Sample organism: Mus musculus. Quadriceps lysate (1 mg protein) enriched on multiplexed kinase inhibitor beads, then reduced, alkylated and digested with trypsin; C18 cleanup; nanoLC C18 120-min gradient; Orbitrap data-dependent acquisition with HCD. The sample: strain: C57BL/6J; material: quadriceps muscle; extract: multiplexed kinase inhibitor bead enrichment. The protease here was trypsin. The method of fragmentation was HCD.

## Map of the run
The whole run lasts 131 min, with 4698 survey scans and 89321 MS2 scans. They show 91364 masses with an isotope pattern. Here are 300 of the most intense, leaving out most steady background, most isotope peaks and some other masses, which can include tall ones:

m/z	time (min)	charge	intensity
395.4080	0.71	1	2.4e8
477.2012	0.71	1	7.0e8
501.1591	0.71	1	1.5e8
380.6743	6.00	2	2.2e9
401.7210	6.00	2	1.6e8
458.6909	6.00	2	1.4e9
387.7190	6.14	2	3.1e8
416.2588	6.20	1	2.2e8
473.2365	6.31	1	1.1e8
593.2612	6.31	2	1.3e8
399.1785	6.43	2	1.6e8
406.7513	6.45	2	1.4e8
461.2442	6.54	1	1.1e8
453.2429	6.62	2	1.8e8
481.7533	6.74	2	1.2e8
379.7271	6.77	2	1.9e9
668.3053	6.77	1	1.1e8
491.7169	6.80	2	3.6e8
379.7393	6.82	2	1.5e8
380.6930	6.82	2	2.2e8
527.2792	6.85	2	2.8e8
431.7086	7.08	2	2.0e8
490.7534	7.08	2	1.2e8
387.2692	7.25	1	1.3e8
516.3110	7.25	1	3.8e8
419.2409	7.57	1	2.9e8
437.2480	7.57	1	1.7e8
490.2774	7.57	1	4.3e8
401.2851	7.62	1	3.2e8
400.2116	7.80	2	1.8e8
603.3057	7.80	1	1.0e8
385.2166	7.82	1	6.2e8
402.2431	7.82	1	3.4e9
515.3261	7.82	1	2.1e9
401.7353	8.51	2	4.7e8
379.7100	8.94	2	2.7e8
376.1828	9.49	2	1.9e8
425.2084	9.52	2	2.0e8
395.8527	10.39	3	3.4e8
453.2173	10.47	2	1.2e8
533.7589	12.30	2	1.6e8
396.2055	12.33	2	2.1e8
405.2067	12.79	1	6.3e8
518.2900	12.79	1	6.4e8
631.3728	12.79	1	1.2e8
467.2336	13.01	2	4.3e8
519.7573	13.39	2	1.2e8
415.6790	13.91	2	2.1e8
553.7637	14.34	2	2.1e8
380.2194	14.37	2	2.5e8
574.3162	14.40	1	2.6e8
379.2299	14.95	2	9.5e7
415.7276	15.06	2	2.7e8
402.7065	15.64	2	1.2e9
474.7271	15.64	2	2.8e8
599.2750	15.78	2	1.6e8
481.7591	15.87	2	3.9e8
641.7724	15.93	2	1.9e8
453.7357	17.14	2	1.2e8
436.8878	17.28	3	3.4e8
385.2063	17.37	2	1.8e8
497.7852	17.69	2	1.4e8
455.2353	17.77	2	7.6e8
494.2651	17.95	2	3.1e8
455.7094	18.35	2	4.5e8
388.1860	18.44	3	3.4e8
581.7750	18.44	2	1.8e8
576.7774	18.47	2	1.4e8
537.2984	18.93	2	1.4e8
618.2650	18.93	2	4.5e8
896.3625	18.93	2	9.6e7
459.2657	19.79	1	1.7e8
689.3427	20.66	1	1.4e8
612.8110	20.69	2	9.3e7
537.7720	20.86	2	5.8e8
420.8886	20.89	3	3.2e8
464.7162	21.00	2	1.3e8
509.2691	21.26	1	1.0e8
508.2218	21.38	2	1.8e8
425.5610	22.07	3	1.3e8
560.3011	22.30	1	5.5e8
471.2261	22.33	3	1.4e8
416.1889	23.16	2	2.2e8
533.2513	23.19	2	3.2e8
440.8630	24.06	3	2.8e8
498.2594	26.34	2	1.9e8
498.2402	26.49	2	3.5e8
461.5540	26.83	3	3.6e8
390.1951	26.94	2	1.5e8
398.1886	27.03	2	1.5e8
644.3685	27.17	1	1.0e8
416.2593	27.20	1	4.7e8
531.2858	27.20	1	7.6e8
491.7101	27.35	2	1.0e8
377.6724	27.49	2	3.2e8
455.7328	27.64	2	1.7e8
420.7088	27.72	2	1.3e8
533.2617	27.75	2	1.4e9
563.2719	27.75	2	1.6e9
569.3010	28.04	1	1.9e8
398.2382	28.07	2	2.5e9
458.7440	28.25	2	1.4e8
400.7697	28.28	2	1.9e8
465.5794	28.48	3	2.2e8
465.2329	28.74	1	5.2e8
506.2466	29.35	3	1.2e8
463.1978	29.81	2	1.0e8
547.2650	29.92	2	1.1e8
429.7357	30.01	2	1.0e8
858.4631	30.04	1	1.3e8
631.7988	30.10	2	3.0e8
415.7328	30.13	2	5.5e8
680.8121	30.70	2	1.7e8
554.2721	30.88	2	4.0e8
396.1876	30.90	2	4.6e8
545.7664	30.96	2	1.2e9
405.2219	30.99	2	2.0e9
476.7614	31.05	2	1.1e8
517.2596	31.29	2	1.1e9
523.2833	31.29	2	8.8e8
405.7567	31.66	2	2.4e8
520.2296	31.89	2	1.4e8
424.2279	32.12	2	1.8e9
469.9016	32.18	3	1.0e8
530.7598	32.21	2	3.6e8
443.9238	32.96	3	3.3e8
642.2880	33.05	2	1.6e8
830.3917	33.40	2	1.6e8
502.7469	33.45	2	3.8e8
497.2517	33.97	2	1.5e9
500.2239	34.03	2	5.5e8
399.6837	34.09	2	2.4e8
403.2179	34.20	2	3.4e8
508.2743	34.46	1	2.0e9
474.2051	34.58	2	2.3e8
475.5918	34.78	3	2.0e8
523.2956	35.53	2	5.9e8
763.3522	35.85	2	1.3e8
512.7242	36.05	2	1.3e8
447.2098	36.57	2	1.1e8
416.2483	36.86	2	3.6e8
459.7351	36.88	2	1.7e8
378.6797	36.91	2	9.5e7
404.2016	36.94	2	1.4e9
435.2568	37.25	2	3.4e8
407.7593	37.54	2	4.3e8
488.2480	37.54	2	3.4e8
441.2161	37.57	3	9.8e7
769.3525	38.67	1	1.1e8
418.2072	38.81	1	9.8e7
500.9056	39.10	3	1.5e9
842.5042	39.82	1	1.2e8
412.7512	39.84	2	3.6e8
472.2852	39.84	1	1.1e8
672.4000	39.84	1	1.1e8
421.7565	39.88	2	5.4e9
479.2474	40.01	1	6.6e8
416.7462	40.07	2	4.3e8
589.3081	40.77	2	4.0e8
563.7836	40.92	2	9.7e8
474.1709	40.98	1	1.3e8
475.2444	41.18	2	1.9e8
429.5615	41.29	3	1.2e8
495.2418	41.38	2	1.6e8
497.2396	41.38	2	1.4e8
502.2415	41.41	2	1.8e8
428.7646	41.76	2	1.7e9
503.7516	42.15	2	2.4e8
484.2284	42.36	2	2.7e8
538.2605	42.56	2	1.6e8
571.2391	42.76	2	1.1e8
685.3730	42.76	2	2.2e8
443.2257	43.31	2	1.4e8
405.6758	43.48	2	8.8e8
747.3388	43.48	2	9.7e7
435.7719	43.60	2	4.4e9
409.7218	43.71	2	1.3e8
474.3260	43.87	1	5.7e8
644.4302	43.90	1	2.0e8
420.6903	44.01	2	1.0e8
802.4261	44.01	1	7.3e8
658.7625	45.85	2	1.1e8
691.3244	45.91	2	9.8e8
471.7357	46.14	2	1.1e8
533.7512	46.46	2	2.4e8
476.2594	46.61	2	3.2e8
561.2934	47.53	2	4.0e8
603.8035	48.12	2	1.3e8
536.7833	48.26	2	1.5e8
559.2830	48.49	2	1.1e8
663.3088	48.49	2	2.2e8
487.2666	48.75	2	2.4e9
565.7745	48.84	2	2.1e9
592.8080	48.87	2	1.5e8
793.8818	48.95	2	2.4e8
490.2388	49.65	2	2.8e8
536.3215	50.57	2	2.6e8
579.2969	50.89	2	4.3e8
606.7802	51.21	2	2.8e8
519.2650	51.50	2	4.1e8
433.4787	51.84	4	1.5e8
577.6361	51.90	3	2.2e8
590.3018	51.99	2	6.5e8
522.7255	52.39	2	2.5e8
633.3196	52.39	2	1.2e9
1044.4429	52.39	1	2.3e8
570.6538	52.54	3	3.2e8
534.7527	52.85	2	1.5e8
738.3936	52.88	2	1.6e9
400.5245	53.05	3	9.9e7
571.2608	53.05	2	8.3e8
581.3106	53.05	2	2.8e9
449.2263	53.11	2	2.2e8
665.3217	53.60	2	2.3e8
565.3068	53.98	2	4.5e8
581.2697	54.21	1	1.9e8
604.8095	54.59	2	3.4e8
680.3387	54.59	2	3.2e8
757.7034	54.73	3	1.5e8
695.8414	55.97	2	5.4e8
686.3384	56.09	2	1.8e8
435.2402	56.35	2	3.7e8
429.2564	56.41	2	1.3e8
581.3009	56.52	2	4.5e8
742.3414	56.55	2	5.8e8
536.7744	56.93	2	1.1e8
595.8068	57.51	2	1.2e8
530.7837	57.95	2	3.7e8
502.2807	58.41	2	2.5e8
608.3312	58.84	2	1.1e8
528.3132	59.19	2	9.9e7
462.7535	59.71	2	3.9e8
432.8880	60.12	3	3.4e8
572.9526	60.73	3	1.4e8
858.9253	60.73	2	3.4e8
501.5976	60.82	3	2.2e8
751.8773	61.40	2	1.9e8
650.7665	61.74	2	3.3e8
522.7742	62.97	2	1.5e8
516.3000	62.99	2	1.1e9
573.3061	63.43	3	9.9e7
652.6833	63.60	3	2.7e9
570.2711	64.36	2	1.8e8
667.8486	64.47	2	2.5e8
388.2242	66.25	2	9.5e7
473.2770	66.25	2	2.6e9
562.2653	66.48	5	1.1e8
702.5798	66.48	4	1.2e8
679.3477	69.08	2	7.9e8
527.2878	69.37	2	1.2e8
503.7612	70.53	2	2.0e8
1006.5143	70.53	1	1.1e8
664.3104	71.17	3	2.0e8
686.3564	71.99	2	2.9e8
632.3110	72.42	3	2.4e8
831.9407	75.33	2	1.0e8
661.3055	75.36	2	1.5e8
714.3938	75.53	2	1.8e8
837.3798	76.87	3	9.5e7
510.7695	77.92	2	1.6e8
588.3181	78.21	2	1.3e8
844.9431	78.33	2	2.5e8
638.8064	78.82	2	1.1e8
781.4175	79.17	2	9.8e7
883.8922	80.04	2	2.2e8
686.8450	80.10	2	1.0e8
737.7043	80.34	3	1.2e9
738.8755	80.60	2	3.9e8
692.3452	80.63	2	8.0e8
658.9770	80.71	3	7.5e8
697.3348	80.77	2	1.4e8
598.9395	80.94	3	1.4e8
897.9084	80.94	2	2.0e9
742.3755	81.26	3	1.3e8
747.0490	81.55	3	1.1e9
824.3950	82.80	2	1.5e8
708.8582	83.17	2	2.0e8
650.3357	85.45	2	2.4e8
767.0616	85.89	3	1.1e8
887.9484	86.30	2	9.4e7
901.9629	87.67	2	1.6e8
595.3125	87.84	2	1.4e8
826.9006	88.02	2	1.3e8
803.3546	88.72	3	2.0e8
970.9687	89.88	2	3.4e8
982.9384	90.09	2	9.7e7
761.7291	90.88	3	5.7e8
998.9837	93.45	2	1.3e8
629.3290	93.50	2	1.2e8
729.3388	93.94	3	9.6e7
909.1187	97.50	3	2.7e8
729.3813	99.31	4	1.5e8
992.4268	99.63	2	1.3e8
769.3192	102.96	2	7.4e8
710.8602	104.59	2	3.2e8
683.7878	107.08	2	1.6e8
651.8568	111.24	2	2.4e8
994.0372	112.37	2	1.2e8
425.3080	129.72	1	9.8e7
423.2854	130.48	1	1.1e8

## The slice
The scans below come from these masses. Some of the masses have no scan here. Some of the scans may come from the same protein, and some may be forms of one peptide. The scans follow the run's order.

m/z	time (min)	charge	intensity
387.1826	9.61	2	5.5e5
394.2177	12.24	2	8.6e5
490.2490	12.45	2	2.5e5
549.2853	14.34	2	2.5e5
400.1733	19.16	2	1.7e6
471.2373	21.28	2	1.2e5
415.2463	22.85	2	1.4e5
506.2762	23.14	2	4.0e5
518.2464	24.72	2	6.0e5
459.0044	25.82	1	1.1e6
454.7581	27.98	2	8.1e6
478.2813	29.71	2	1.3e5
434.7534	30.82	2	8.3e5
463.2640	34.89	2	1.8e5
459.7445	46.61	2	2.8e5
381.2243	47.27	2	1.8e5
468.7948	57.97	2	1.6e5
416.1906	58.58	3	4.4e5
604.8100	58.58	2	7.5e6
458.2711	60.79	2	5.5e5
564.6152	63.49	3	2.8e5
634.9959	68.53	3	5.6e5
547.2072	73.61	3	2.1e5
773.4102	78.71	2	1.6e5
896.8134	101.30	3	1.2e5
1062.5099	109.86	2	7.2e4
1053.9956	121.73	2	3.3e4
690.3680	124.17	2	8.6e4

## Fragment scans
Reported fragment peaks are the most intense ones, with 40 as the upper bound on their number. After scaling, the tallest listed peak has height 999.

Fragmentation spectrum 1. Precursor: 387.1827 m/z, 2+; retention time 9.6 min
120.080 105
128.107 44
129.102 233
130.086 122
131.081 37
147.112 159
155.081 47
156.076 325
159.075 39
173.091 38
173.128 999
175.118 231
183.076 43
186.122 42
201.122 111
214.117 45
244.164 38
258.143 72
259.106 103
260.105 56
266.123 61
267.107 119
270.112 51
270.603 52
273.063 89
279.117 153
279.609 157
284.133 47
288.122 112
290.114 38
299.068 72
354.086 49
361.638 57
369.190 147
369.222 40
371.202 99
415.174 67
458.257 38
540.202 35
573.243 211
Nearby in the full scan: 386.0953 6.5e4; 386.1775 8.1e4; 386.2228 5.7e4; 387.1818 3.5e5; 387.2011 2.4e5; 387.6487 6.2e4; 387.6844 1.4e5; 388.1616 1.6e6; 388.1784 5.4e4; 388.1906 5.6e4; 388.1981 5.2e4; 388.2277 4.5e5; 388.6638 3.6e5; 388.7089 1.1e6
Fragment annotation: y1 (156.076), y2 (284.133), y3 (415.174), y5 (573.243), b2 (201.122), y2-H2O (266.123), y2-NH3 (267.107), a2 (173.128), int(SA-CO) (131.081), int(SA) (159.075), int(VSA) (258.143), int(MQ) (260.105), int(SAM) (290.114)
ID: TVSAMQH (prob. 0.90)

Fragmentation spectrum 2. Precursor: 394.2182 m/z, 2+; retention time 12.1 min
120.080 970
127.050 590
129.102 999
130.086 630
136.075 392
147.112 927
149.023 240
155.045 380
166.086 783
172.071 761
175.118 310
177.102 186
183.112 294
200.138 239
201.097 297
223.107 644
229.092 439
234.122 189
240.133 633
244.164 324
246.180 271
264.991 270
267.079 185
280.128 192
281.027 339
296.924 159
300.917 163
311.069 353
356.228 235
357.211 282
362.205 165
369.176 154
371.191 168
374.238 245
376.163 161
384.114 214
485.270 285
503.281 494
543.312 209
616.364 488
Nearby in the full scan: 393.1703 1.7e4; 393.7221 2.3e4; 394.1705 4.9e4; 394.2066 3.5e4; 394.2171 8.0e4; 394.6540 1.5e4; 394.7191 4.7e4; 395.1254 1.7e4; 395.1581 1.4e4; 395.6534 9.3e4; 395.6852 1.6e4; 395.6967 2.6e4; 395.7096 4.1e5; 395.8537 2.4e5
Fragment annotation: y1 (147.112), y2 (246.180), y3 (374.238), y4 (503.281), y5 (616.364), b2 (172.071), y1-H2O (129.102), y1-NH3 (130.086), y3-H2O (356.228), y3-NH3 (357.211), y4-H2O (485.270), b2-NH3 (155.045), int(LEQ) (371.191)
ID: GNLEQVK (prob. 0.98)

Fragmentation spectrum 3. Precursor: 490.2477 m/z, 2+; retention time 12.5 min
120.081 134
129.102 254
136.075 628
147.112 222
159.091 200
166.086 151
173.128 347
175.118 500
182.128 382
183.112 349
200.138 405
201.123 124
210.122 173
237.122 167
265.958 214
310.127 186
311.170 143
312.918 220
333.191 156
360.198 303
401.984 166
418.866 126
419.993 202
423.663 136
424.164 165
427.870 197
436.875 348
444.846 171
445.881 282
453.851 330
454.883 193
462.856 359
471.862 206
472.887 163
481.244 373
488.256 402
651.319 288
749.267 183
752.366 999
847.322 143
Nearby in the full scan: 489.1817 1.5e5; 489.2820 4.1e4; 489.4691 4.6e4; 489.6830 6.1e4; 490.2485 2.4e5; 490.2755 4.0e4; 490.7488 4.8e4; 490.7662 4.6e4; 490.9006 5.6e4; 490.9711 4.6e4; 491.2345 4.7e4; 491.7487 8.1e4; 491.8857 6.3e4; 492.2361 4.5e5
Fragment annotation: y1 (175.118), y3 (360.198), y4 (488.256), y5 (651.319), y6 (752.366), b2-H2O (210.122), b3-H2O (311.170), a2 (200.138), precursor-H2O++ (481.244), imm Y (136.075)
ID: QVTYQGQR (prob. 0.99)

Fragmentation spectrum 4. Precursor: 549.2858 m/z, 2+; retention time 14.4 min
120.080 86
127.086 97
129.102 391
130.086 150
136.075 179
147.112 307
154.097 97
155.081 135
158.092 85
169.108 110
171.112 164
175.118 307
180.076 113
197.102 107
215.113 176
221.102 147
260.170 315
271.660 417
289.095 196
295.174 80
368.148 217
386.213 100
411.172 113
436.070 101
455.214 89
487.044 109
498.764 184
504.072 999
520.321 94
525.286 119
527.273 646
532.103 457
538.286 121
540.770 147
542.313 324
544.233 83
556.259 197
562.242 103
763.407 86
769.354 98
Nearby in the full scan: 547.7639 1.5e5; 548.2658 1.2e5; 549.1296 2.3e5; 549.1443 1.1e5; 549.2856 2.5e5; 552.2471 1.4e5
Fragment annotation: y1 (175.118), y4 (542.313), y4++ (271.660), y8++ (498.764), b5 (556.259), y1-NH3 (158.092), y4-NH3 (525.286), y6-NH3 (769.354), a2 (171.112), precursor-NH3++ (540.770), int(PLED) (455.214)
ID: TPLEDPNRR (prob. 0.90)

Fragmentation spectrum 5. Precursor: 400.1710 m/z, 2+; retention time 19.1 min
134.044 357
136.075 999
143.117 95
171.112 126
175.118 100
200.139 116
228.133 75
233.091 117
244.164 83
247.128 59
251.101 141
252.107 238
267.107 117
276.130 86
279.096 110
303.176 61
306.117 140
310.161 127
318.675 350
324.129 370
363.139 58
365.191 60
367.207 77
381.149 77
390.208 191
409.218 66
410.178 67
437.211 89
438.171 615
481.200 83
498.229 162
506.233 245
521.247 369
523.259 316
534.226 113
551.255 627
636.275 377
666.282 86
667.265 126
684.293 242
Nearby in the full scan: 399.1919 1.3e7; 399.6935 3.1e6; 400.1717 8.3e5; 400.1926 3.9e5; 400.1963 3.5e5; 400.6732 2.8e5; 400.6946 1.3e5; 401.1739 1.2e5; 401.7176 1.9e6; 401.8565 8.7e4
Fragment annotation: y1 (175.118), y3 (303.176), y4 (390.208), y5 (521.247), y6 (636.275), b2 (279.096), a2 (251.101), imm Y (136.075)
ID: YDMSGAR (prob. 0.99)

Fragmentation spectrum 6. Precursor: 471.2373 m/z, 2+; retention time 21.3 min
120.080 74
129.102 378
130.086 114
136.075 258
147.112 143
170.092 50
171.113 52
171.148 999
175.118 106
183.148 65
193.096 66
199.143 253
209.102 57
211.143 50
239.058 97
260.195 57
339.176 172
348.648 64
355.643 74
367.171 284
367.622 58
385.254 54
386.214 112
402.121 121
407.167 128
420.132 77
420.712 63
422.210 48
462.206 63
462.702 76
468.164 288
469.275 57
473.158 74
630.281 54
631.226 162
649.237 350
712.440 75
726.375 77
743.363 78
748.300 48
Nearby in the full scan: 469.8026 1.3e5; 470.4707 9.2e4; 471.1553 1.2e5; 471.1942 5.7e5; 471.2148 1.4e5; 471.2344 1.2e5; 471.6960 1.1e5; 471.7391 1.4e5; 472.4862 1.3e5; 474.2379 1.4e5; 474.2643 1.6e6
Compared with scan 4, this peptide measures about 156.10 Da lighter. Shared peaks include scan 4's y1. Moved by the same mass, divided by the ion's charge: that scan's y4 to 386.214 (y3 here), y8++ to 420.712 (y7++ here).
Fragment annotation: y1 (175.118), y3 (386.214), y5 (630.281), y6 (743.363), y7++ (420.712), a2 (171.113)
ID: TPLEDPNR (prob. 0.90)

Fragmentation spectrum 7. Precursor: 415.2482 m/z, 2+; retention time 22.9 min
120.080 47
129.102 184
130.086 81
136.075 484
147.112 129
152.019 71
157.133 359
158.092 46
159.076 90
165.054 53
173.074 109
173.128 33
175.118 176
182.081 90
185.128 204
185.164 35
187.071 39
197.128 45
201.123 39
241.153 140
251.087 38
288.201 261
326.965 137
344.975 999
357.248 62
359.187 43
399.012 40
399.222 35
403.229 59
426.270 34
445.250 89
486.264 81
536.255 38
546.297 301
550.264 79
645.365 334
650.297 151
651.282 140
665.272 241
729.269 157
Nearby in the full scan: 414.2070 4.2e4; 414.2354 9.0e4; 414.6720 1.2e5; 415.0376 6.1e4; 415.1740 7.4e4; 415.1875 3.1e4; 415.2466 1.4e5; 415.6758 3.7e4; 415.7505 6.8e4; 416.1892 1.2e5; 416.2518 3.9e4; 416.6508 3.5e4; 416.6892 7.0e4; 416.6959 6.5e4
Fragment annotation: y1 (175.118), y4 (445.250), y5 (546.297), y6 (645.365), b2 (185.128), y1-NH3 (158.092), a2 (157.133)
ID: ALVTNGVR (prob. 0.98)

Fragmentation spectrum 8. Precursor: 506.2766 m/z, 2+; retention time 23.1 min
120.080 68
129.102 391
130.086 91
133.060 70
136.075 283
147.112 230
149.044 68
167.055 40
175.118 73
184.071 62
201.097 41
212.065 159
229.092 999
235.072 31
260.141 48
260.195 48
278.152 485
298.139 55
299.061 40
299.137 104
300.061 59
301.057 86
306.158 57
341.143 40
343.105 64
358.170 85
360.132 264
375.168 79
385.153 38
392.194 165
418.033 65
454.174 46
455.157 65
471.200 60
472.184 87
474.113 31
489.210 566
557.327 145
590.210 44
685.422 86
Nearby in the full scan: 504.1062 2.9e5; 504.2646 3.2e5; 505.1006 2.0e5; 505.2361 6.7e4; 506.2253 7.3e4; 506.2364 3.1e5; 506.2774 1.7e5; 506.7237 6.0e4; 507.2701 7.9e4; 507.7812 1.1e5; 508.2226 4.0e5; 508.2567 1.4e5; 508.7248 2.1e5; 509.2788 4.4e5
Fragment annotation: y1 (147.112), y2 (260.195), y5 (557.327), y6 (685.422), y1-H2O (129.102), y1-NH3 (130.086), a2 (299.137), imm Y (136.075)
ID: YYKPAEIK (prob. 0.98)

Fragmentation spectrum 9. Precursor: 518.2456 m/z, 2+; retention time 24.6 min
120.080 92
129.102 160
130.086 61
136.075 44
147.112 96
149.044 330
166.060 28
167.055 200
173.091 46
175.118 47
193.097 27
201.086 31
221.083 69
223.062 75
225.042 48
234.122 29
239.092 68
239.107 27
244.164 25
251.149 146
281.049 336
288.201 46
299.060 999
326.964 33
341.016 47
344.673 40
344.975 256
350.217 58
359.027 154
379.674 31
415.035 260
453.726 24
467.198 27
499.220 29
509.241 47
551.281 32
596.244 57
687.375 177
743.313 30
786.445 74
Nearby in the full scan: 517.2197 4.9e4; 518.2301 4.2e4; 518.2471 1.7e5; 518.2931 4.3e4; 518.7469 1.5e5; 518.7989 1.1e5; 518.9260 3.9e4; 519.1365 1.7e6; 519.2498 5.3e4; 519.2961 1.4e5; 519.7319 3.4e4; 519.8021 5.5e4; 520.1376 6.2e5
Fragment annotation: y1 (147.112), y4 (551.281), y5++ (344.673), y7++ (453.726), b2 (201.086), y1-H2O (129.102), y1-NH3 (130.086), b4-H2O (467.198), b5-H2O (596.244), b6-H2O (743.313), a2 (173.091), precursor-H2O++ (509.241), imm F (120.080)
ID: EAFHEFQK (prob. 0.90)

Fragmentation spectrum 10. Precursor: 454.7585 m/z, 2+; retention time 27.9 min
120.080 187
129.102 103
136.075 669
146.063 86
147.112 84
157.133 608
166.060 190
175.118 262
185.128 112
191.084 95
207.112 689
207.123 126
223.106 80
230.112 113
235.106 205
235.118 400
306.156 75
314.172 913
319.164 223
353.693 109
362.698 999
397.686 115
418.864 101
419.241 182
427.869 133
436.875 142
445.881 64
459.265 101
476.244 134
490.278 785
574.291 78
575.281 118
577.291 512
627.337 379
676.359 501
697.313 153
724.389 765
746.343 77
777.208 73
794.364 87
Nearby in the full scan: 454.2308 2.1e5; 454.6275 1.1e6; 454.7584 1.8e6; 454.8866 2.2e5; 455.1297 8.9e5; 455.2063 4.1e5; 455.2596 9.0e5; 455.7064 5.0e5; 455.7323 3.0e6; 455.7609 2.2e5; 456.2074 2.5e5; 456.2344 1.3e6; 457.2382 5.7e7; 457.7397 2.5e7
Fragment annotation: none
ID: unidentified

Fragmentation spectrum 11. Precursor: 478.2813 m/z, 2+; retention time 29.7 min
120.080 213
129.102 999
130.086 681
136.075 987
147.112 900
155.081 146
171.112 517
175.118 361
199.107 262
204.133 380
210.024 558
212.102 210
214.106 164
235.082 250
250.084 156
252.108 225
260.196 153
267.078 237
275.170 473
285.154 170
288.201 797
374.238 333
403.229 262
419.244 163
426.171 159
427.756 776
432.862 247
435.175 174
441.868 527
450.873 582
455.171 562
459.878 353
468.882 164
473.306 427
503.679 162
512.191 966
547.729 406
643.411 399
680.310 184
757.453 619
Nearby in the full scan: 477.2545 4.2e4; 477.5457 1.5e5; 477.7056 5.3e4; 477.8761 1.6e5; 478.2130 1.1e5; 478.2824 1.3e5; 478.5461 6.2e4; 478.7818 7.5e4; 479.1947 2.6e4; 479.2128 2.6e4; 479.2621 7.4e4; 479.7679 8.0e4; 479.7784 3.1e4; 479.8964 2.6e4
Fragment annotation: y1 (147.112), y2 (204.133), y3 (275.170), y4 (374.238), y5 (473.306), y7 (643.411), y8 (757.453), y9++ (427.756), b2 (199.107), y1-H2O (129.102), y1-NH3 (130.086), y9-NH3++ (419.244), a2 (171.112), a3 (285.154)
ID: TPNGIVVAGK (prob. 0.99)

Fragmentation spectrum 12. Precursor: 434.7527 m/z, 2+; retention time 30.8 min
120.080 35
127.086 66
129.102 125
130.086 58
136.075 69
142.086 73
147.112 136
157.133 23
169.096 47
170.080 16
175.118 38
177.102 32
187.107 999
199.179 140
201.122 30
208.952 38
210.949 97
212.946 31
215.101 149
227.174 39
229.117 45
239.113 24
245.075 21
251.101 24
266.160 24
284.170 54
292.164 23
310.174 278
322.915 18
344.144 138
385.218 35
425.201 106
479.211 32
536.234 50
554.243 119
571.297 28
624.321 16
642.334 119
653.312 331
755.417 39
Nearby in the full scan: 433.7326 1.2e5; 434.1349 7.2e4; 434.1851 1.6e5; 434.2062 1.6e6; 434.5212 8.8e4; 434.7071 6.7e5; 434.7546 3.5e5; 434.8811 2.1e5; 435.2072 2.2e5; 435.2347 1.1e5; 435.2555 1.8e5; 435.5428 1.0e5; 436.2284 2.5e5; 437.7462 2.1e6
Fragment annotation: y1 (147.112), y2 (284.170), y3 (385.218), y4 (571.297), y5 (642.334), y6 (755.417), b2 (227.174), y1-H2O (129.102), y1-NH3 (130.086), y2-H2O (266.160), y5-H2O (624.321), a2 (199.179)
ID: LLAWTHK (prob. 0.99)

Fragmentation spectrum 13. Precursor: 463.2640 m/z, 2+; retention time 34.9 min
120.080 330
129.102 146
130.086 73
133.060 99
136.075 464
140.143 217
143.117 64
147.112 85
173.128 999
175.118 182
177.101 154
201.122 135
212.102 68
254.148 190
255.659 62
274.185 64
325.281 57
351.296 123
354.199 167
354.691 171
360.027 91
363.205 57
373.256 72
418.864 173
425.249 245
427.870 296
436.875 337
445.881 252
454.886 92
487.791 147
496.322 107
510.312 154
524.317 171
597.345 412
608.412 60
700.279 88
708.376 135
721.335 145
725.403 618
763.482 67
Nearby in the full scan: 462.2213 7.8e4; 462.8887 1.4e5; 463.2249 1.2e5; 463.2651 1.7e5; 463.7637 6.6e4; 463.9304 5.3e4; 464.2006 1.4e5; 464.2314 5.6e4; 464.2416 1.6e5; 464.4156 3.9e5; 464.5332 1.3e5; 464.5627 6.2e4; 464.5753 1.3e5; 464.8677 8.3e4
Fragment annotation: y1 (175.118), y2 (274.185), y3 (373.256), y4 (510.312), y4++ (255.659), y5 (597.345), y6 (725.403), y6++ (363.205), b2 (201.122), y6-NH3 (708.376), y6-H2O++ (354.199), y6-NH3++ (354.691), a2 (173.128)
ID: SIQSHVVR (prob. 0.99)

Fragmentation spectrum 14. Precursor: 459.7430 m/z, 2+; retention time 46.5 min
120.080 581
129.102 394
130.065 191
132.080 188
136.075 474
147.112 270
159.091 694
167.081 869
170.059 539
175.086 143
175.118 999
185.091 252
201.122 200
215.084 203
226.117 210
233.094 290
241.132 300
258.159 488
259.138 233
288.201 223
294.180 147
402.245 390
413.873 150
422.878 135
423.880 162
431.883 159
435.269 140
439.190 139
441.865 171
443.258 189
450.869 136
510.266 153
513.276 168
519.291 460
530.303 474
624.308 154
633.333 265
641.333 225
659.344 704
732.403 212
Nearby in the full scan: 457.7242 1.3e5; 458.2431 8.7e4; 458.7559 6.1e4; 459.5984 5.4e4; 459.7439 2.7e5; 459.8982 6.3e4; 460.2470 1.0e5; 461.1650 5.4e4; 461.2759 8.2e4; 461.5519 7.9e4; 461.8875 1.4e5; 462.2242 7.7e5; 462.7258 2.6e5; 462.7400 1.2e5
Fragment annotation: y1 (147.112), y2 (294.180), y4 (519.291), y5 (633.333), y6 (732.403), y1-H2O (129.102), a2 (258.159), imm F (120.080), imm W (159.091)
ID: WVNPQFK (prob. 0.90)

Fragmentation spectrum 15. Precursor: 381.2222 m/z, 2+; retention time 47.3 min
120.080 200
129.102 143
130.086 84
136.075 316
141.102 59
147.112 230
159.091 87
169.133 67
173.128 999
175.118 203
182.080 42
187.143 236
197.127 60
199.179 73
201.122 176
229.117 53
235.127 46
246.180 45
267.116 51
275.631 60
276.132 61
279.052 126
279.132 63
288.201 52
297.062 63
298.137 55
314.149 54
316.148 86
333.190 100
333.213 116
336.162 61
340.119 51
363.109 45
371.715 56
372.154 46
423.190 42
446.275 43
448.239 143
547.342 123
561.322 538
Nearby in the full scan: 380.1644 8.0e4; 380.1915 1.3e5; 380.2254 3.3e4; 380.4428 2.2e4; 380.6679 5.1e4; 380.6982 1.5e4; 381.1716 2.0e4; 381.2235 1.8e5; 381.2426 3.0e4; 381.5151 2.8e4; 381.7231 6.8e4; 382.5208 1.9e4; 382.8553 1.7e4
Fragment annotation: y1 (147.112), y2 (246.180), y3 (333.213), y4 (448.239), y5 (561.322), b2 (201.122), y1-H2O (129.102), y1-NH3 (130.086), a2 (173.128), int(LD) (229.117), int(LDS-H2O) (298.137), int(LDS) (316.148)
ID: SLLDSVK (prob. 0.99)

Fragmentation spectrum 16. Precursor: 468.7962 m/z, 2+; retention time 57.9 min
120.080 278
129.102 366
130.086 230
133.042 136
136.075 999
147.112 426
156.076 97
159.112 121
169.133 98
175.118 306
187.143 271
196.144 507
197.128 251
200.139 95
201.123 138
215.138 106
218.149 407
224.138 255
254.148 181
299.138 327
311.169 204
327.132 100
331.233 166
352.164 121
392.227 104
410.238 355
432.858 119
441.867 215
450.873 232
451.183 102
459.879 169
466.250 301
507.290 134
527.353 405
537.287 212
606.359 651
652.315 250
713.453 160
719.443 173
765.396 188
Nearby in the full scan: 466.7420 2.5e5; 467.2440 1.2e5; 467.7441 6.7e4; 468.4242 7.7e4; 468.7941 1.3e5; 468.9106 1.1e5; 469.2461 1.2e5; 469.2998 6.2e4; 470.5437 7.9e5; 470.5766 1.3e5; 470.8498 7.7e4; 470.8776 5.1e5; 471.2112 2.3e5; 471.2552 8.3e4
Fragment annotation: y1 (147.112), y2 (218.149), y3 (331.233), b5 (606.359), b6 (719.443), y1-H2O (129.102), y1-NH3 (130.086), y2-H2O (200.139), y2-NH3 (201.123)
ID: ILHELLAK (prob. 0.50); else other (prob. 0.50)
Likely interfering peptide: YYVTIIDAPGHR, 3+, precursor 468.91. Ions: y1 (175.118), b2 (327.132), y4 (466.250), y5 (537.287), y6 (652.315), y7 (765.396)

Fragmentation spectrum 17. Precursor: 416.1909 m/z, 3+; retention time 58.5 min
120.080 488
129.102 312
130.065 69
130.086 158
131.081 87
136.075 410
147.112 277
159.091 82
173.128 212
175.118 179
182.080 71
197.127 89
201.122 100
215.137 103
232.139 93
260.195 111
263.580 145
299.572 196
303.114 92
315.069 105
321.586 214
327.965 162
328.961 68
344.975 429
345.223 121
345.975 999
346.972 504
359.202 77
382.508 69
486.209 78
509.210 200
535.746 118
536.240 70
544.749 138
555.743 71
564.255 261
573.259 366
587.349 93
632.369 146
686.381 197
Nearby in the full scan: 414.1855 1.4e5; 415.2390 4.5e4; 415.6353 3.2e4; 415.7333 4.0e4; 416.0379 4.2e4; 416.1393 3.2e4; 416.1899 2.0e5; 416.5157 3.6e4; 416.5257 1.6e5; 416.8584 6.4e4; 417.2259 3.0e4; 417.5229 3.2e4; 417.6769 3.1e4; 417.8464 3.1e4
Fragment annotation: y1 (147.112), y2 (260.195), y9++ (544.749), y10++ (573.259), y10+++ (382.508), y1-H2O (129.102), y1-NH3 (130.086), y9-H2O++ (535.746), y9-NH3++ (536.240), y10-H2O++ (564.255), a2 (131.081), imm F (120.080)
ID: TGSENDFVVLK with a calcium ion in place of two protons (+37.947 Da) (unlocalised) (prob. 0.40); else other (prob. 0.60)

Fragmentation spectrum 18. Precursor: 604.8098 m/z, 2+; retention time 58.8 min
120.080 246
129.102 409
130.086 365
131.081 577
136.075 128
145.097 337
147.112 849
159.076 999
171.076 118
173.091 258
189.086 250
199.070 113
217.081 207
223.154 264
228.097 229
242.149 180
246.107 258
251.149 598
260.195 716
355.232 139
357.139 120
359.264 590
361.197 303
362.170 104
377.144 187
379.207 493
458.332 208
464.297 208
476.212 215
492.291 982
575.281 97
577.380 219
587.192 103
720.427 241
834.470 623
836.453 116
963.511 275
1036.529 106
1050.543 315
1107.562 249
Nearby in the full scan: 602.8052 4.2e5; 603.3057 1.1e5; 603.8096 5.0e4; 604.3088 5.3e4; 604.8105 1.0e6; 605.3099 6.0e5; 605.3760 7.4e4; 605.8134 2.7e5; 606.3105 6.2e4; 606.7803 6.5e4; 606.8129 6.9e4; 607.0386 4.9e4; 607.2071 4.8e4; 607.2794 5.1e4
Fragment annotation: y1 (147.112), y2 (260.195), y3 (359.264), y4 (458.332), y6 (720.427), y7 (834.470), y8 (963.511), y9 (1050.543), y10 (1107.562), b2 (159.076), b3 (246.107), y1-H2O (129.102), y1-NH3 (130.086), b3-H2O (228.097), b4-H2O (357.139), b6-NH3 (587.192), a2 (131.081), int(SE-CO) (189.086), int(SE-H2O) (199.070), int(SE) (217.081), int(DFV) (362.170), int(NDF) (377.144), int(NDFV) (476.212), imm F (120.080)
ID: TGSENDFVVLK (prob. 0.99)

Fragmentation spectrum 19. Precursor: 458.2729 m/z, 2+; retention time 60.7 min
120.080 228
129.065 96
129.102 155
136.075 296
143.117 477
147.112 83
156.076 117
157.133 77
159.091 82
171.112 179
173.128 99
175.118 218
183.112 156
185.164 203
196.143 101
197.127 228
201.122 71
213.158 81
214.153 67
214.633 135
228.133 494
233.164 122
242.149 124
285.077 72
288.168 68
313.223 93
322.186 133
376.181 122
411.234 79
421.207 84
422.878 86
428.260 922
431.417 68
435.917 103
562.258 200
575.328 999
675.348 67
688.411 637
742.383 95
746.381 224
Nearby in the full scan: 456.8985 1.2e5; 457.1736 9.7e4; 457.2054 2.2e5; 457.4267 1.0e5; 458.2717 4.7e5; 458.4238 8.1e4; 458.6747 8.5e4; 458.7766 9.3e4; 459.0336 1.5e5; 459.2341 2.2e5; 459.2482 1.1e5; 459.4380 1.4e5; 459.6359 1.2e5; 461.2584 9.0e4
Fragment annotation: y1 (175.118), y4 (428.260), y4++ (214.633), y5 (575.328), y5++ (288.168), y6 (688.411), b2 (129.065), b3 (228.133), y4-NH3 (411.234), int(VI-CO) (185.164), int(PV) (197.127), int(VI) (213.158), imm F (120.080)
ID: AGVIFPVGR (prob. 0.99)

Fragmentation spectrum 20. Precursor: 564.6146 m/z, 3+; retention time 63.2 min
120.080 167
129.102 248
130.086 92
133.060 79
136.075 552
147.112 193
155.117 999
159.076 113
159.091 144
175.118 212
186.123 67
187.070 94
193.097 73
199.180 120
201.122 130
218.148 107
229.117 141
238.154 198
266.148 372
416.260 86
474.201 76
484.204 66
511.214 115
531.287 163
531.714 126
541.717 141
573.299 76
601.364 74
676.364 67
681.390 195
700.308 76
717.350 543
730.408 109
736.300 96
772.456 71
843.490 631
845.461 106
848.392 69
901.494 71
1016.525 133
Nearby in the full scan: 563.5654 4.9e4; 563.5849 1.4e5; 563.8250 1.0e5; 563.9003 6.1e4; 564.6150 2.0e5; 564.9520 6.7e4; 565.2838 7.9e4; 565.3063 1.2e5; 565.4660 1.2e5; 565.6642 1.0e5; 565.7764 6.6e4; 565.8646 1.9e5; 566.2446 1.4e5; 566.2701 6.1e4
Fragment annotation: y1 (175.118), y3 (416.260), y4 (531.287), y4++ (266.148), y6 (717.350), y7 (848.392), b6 (681.390), imm Y (136.075)
ID: KPLNIDYMGEDQLR (prob. 0.90)

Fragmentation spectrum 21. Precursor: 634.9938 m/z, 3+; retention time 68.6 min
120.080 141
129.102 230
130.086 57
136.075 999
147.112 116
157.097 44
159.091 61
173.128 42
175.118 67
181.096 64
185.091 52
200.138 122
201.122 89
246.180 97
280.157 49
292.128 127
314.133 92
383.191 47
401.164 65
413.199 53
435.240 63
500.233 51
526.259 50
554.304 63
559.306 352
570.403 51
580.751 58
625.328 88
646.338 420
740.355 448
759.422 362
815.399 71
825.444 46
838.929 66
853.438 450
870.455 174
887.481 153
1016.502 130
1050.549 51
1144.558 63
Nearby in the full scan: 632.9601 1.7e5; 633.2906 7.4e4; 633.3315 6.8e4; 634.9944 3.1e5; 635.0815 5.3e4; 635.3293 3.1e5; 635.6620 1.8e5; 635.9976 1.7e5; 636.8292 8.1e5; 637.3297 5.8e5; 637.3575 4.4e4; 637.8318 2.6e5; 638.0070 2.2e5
Fragment annotation: y1 (147.112), y2 (246.180), y5 (559.306), y5++ (280.157), y6 (646.338), y7 (759.422), y8 (887.481), y9 (1050.549), b6 (526.259), b7 (625.328), b8 (740.355), b9 (853.438), b10 (1016.502), b11 (1144.558), y1-H2O (129.102), y1-NH3 (130.086), y8-NH3 (870.455), y8-H2O++ (435.240), a9 (825.444), int(SP-CO) (157.097), int(LS-CO) (173.128), int(SP) (185.091), int(LS) (201.122), int(YQ) (292.128), int(PSE) (314.133), int(PAVD) (383.191), int(SPSE) (401.164), int(PSEV) (413.199), imm Y (136.075)
ID: GGDKPAVDLYQLSPSEVK (prob. 0.99)

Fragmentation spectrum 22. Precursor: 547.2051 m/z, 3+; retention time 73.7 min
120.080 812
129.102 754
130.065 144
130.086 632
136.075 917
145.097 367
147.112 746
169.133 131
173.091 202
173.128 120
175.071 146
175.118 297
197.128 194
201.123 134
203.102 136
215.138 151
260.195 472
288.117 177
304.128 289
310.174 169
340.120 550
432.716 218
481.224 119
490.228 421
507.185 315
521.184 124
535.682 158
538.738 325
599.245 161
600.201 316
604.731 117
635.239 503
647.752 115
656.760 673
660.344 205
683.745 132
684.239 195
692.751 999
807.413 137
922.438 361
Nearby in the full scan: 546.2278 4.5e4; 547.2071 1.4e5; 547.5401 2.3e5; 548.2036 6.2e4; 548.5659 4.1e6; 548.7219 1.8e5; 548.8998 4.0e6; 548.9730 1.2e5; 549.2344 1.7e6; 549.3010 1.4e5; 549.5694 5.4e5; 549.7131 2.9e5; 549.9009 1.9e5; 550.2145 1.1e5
Fragment annotation: y1 (147.112), y2 (310.174), y1-H2O (129.102), y1-NH3 (130.086), imm Y (136.075)
ID: NNVTPDMMEEMYK with a calcium ion in place of two protons (+37.947 Da) (unlocalised) (prob. 0.25); else other (prob. 0.75)

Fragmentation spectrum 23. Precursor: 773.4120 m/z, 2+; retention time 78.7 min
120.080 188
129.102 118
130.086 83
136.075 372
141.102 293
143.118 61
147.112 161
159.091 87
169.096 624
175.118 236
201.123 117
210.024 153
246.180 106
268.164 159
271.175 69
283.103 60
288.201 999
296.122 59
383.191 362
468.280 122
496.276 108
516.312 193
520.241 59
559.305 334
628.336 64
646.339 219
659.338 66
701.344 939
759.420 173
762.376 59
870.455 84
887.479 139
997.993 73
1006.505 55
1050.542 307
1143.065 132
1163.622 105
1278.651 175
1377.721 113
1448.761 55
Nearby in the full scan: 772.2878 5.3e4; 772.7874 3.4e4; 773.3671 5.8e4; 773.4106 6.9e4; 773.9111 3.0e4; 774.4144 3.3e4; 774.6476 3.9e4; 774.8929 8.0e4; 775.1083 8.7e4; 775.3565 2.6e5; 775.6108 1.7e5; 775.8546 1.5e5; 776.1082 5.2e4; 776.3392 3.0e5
Compared with scan 21, this peptide measures about 357.15 Da lighter. Shared peaks include scan 21's y1, y2, y5, y6, y7, y8 and y9. Moved by the same mass: scan 21's b9 to 496.276 (b5 here), b10 to 659.338 (b6 here).
Fragment annotation: y1 (147.112), y2 (246.180), y5 (559.305), y6 (646.339), y7 (759.420), y8 (887.479), y9 (1050.542), y10 (1163.622), y11 (1278.651), y12 (1377.721), y13 (1448.761), b2 (169.096), b3 (268.164), b4 (383.191), b5 (496.276), b6 (659.338), y1-H2O (129.102), y1-NH3 (130.086), y8-NH3 (870.455), a2 (141.102), a5 (468.280), int(LS) (201.123), int(DLYQ) (520.241), imm Y (136.075)
ID: PAVDLYQLSPSEVK (prob. 0.99)

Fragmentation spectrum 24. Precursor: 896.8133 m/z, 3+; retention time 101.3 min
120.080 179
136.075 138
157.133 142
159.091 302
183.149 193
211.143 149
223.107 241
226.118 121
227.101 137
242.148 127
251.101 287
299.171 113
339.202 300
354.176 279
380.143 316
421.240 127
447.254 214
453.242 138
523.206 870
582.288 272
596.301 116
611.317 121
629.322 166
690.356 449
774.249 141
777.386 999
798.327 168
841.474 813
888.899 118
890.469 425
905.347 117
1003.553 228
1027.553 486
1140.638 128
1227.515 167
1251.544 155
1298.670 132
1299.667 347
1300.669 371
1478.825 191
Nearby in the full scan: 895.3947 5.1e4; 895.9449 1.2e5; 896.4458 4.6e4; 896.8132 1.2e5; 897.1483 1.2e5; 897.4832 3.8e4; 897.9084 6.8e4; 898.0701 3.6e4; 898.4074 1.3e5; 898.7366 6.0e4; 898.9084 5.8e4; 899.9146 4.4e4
Fragment annotation: y7 (841.474), y7++ (421.240), y8 (1027.553), y9 (1140.638), y12 (1478.825), b3 (299.171), b6 (629.322), b6-H2O (611.317), int(PIQ) (339.202), int(PQQ) (354.176), int(PQQV) (453.242), int(PQQVE) (582.288), int(PQQEL) (596.301), imm W (159.091)
ID: GIQTQTPQQVEPIQIWPQQELVK (prob. 0.90)

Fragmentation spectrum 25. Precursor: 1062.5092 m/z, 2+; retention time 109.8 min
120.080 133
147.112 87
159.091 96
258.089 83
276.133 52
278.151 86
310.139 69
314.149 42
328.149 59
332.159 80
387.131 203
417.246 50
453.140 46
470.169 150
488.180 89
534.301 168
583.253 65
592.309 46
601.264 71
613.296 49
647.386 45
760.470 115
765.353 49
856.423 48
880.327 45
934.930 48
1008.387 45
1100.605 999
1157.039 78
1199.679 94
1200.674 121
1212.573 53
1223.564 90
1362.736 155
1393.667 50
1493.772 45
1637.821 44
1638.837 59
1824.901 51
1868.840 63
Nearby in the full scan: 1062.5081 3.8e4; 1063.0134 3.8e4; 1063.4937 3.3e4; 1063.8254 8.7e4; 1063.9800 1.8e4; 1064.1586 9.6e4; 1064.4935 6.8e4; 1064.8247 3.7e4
Fragment annotation: y4 (534.301), y5 (647.386), y6 (760.470), y9 (1100.605), y10 (1199.679), y11 (1362.736), y12 (1493.772), y14 (1637.821), b4-NH3 (470.169), imm W (159.091), y10 isotope (1200.674), y14 isotope (1638.837)
ID: WNGEGSMYVPQDLLPVYR (prob. 0.90)
Likely interfering peptide: C(cam)PETLFQPSFIGMESAGIHETTYNSIMK, 3+, precursor 1063.49. Ions: y1 (147.112), b2 (258.089), y2 (278.151), b3 (387.131), b4 (488.180), y5 (592.309), b5 (601.264), y7 (856.423), y10 (1223.564), y12 (1393.667), y17 (1868.840)

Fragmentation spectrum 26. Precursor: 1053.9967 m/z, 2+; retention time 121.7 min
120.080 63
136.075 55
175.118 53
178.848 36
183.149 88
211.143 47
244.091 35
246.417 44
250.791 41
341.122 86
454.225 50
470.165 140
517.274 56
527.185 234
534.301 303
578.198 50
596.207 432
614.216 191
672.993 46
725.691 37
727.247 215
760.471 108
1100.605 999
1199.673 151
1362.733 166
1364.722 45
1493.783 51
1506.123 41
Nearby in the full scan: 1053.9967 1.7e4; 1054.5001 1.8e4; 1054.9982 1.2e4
Against scan 25, this peptide measures about 17.03 Da lighter. Shared peaks include scan 25's y4, y6, y9, y10, y11 and y12.
Fragment annotation: y1 (175.118), y4 (534.301), y6 (760.471), y9 (1100.605), y10 (1199.673), y11 (1362.733), y12 (1493.783), b3 (341.122), b4 (470.165), b5 (527.185), b6 (614.216), y4-NH3 (517.274), b6-H2O (596.207), b7-H2O (727.247), int(LP-CO) (183.149), int(LP) (211.143), int(QD) (244.091), int(PQDL) (454.225), imm Y (136.075)
ID: WN(-nh3)GEGSMYVPQDLLPVYR (prob. 0.65); else other (prob. 0.35)

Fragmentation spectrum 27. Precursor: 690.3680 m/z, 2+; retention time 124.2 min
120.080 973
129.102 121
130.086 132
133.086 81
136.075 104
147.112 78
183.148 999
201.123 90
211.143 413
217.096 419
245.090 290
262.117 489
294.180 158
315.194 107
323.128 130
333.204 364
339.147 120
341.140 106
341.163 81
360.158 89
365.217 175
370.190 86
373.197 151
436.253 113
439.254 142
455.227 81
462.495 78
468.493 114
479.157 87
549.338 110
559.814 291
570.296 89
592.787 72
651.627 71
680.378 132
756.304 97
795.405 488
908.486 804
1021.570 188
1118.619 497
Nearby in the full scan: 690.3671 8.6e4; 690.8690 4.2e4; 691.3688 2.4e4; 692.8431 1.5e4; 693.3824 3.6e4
Fragment annotation: y1 (147.112), y2 (294.180), y3 (365.217), y4 (436.253), y5 (549.338), y6 (680.378), y7 (795.405), y8 (908.486), y9 (1021.570), y10 (1118.619), y10++ (559.814), b2 (262.117), y1-H2O (129.102), y1-NH3 (130.086), b2-NH3 (245.090), b4-NH3 (455.227), int(PI-CO) (183.148), int(PI) (211.143), int(LDM) (360.158), int(PILD) (439.254), int(PILDM) (570.296), imm F (120.080)
ID: FNPILDMLAAFK (prob. 0.99)

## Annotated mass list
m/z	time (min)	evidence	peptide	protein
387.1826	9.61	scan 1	TVSAMQH	Pdxk
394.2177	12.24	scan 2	GNLEQVK	Phkb
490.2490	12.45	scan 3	QVTYQGQR	Capn1
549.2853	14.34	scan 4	TPLEDPNRR	Phkb
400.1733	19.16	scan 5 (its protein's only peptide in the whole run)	YDMSGAR	Casp14, a contaminant (rests on one peptide)
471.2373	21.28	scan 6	TPLEDPNR	Phkb
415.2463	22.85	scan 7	ALVTNGVR	Prkag1
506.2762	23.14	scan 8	YYKPAEIK	Phkb
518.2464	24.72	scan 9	EAFHEFQK	Phkb
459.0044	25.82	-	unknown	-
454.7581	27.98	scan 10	unknown	-
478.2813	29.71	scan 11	TPNGIVVAGK	Phkb
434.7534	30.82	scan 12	LLAWTHK	Pdxk
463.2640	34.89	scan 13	SIQSHVVR	Pdxk
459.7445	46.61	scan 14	WVNPQFK	Capn1
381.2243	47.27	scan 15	SLLDSVK	Ptk2
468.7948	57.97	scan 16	ILHELLAK (uncertain)	a variant or close relative of Macroh2a1, if the peptide is right
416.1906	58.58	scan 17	TGSENDFVVLK + a calcium ion in place of two protons (+37.947 Da) (site open) (only a guess)	-
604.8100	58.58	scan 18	TGSENDFVVLK	-
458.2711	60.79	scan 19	AGVIFPVGR	Macroh2a1 (or a close relative)
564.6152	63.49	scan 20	KPLNIDYMGEDQLR	Tnnt1
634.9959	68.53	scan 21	GGDKPAVDLYQLSPSEVK	Phkb
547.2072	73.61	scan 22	NNVTPDMMEEMYK and a calcium ion in place of two protons (+37.947 Da), position not fixed by the fragments (only a guess)	Rpl5, if the peptide is right
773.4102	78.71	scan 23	PAVDLYQLSPSEVK	Phkb
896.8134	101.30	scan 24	GIQTQTPQQVEPIQIWPQQELVK	Phkb
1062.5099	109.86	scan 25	WNGEGSMYVPQDLLPVYR	Pdxk
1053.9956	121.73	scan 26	WN(-nh3)GEGSMYVPQDLLPVYR (uncertain)	Pdxk, if the peptide is right
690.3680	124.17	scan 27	FNPILDMLAAFK	Phkb

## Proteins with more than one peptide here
- Scans 1, 12, 13 and 25: 4 peptides of Pyridoxal kinase (Pdxk, Q8K183). These scans cover residues 9-16, 120-137, 241-247 and 259-265 of its 312 residues. Scan 26 may belong here too.
- Scans 2, 4, 6, 8, 9, 11, 21, 23, 24 and 27: 10 peptides of Phosphorylase b kinase regulatory subunit beta (Phkb, Q7TSH2). These scans cover residues 332-348, 372-378, 506-528, 623-634, 883-900, 944-953 and 1022-1029 of its 1085 residues.
- Scans 3 and 14: 2 peptides of Calpain-1 catalytic subunit (Capn1, O35350). These scans cover residues 281-288 and 392-398 of its 713 residues.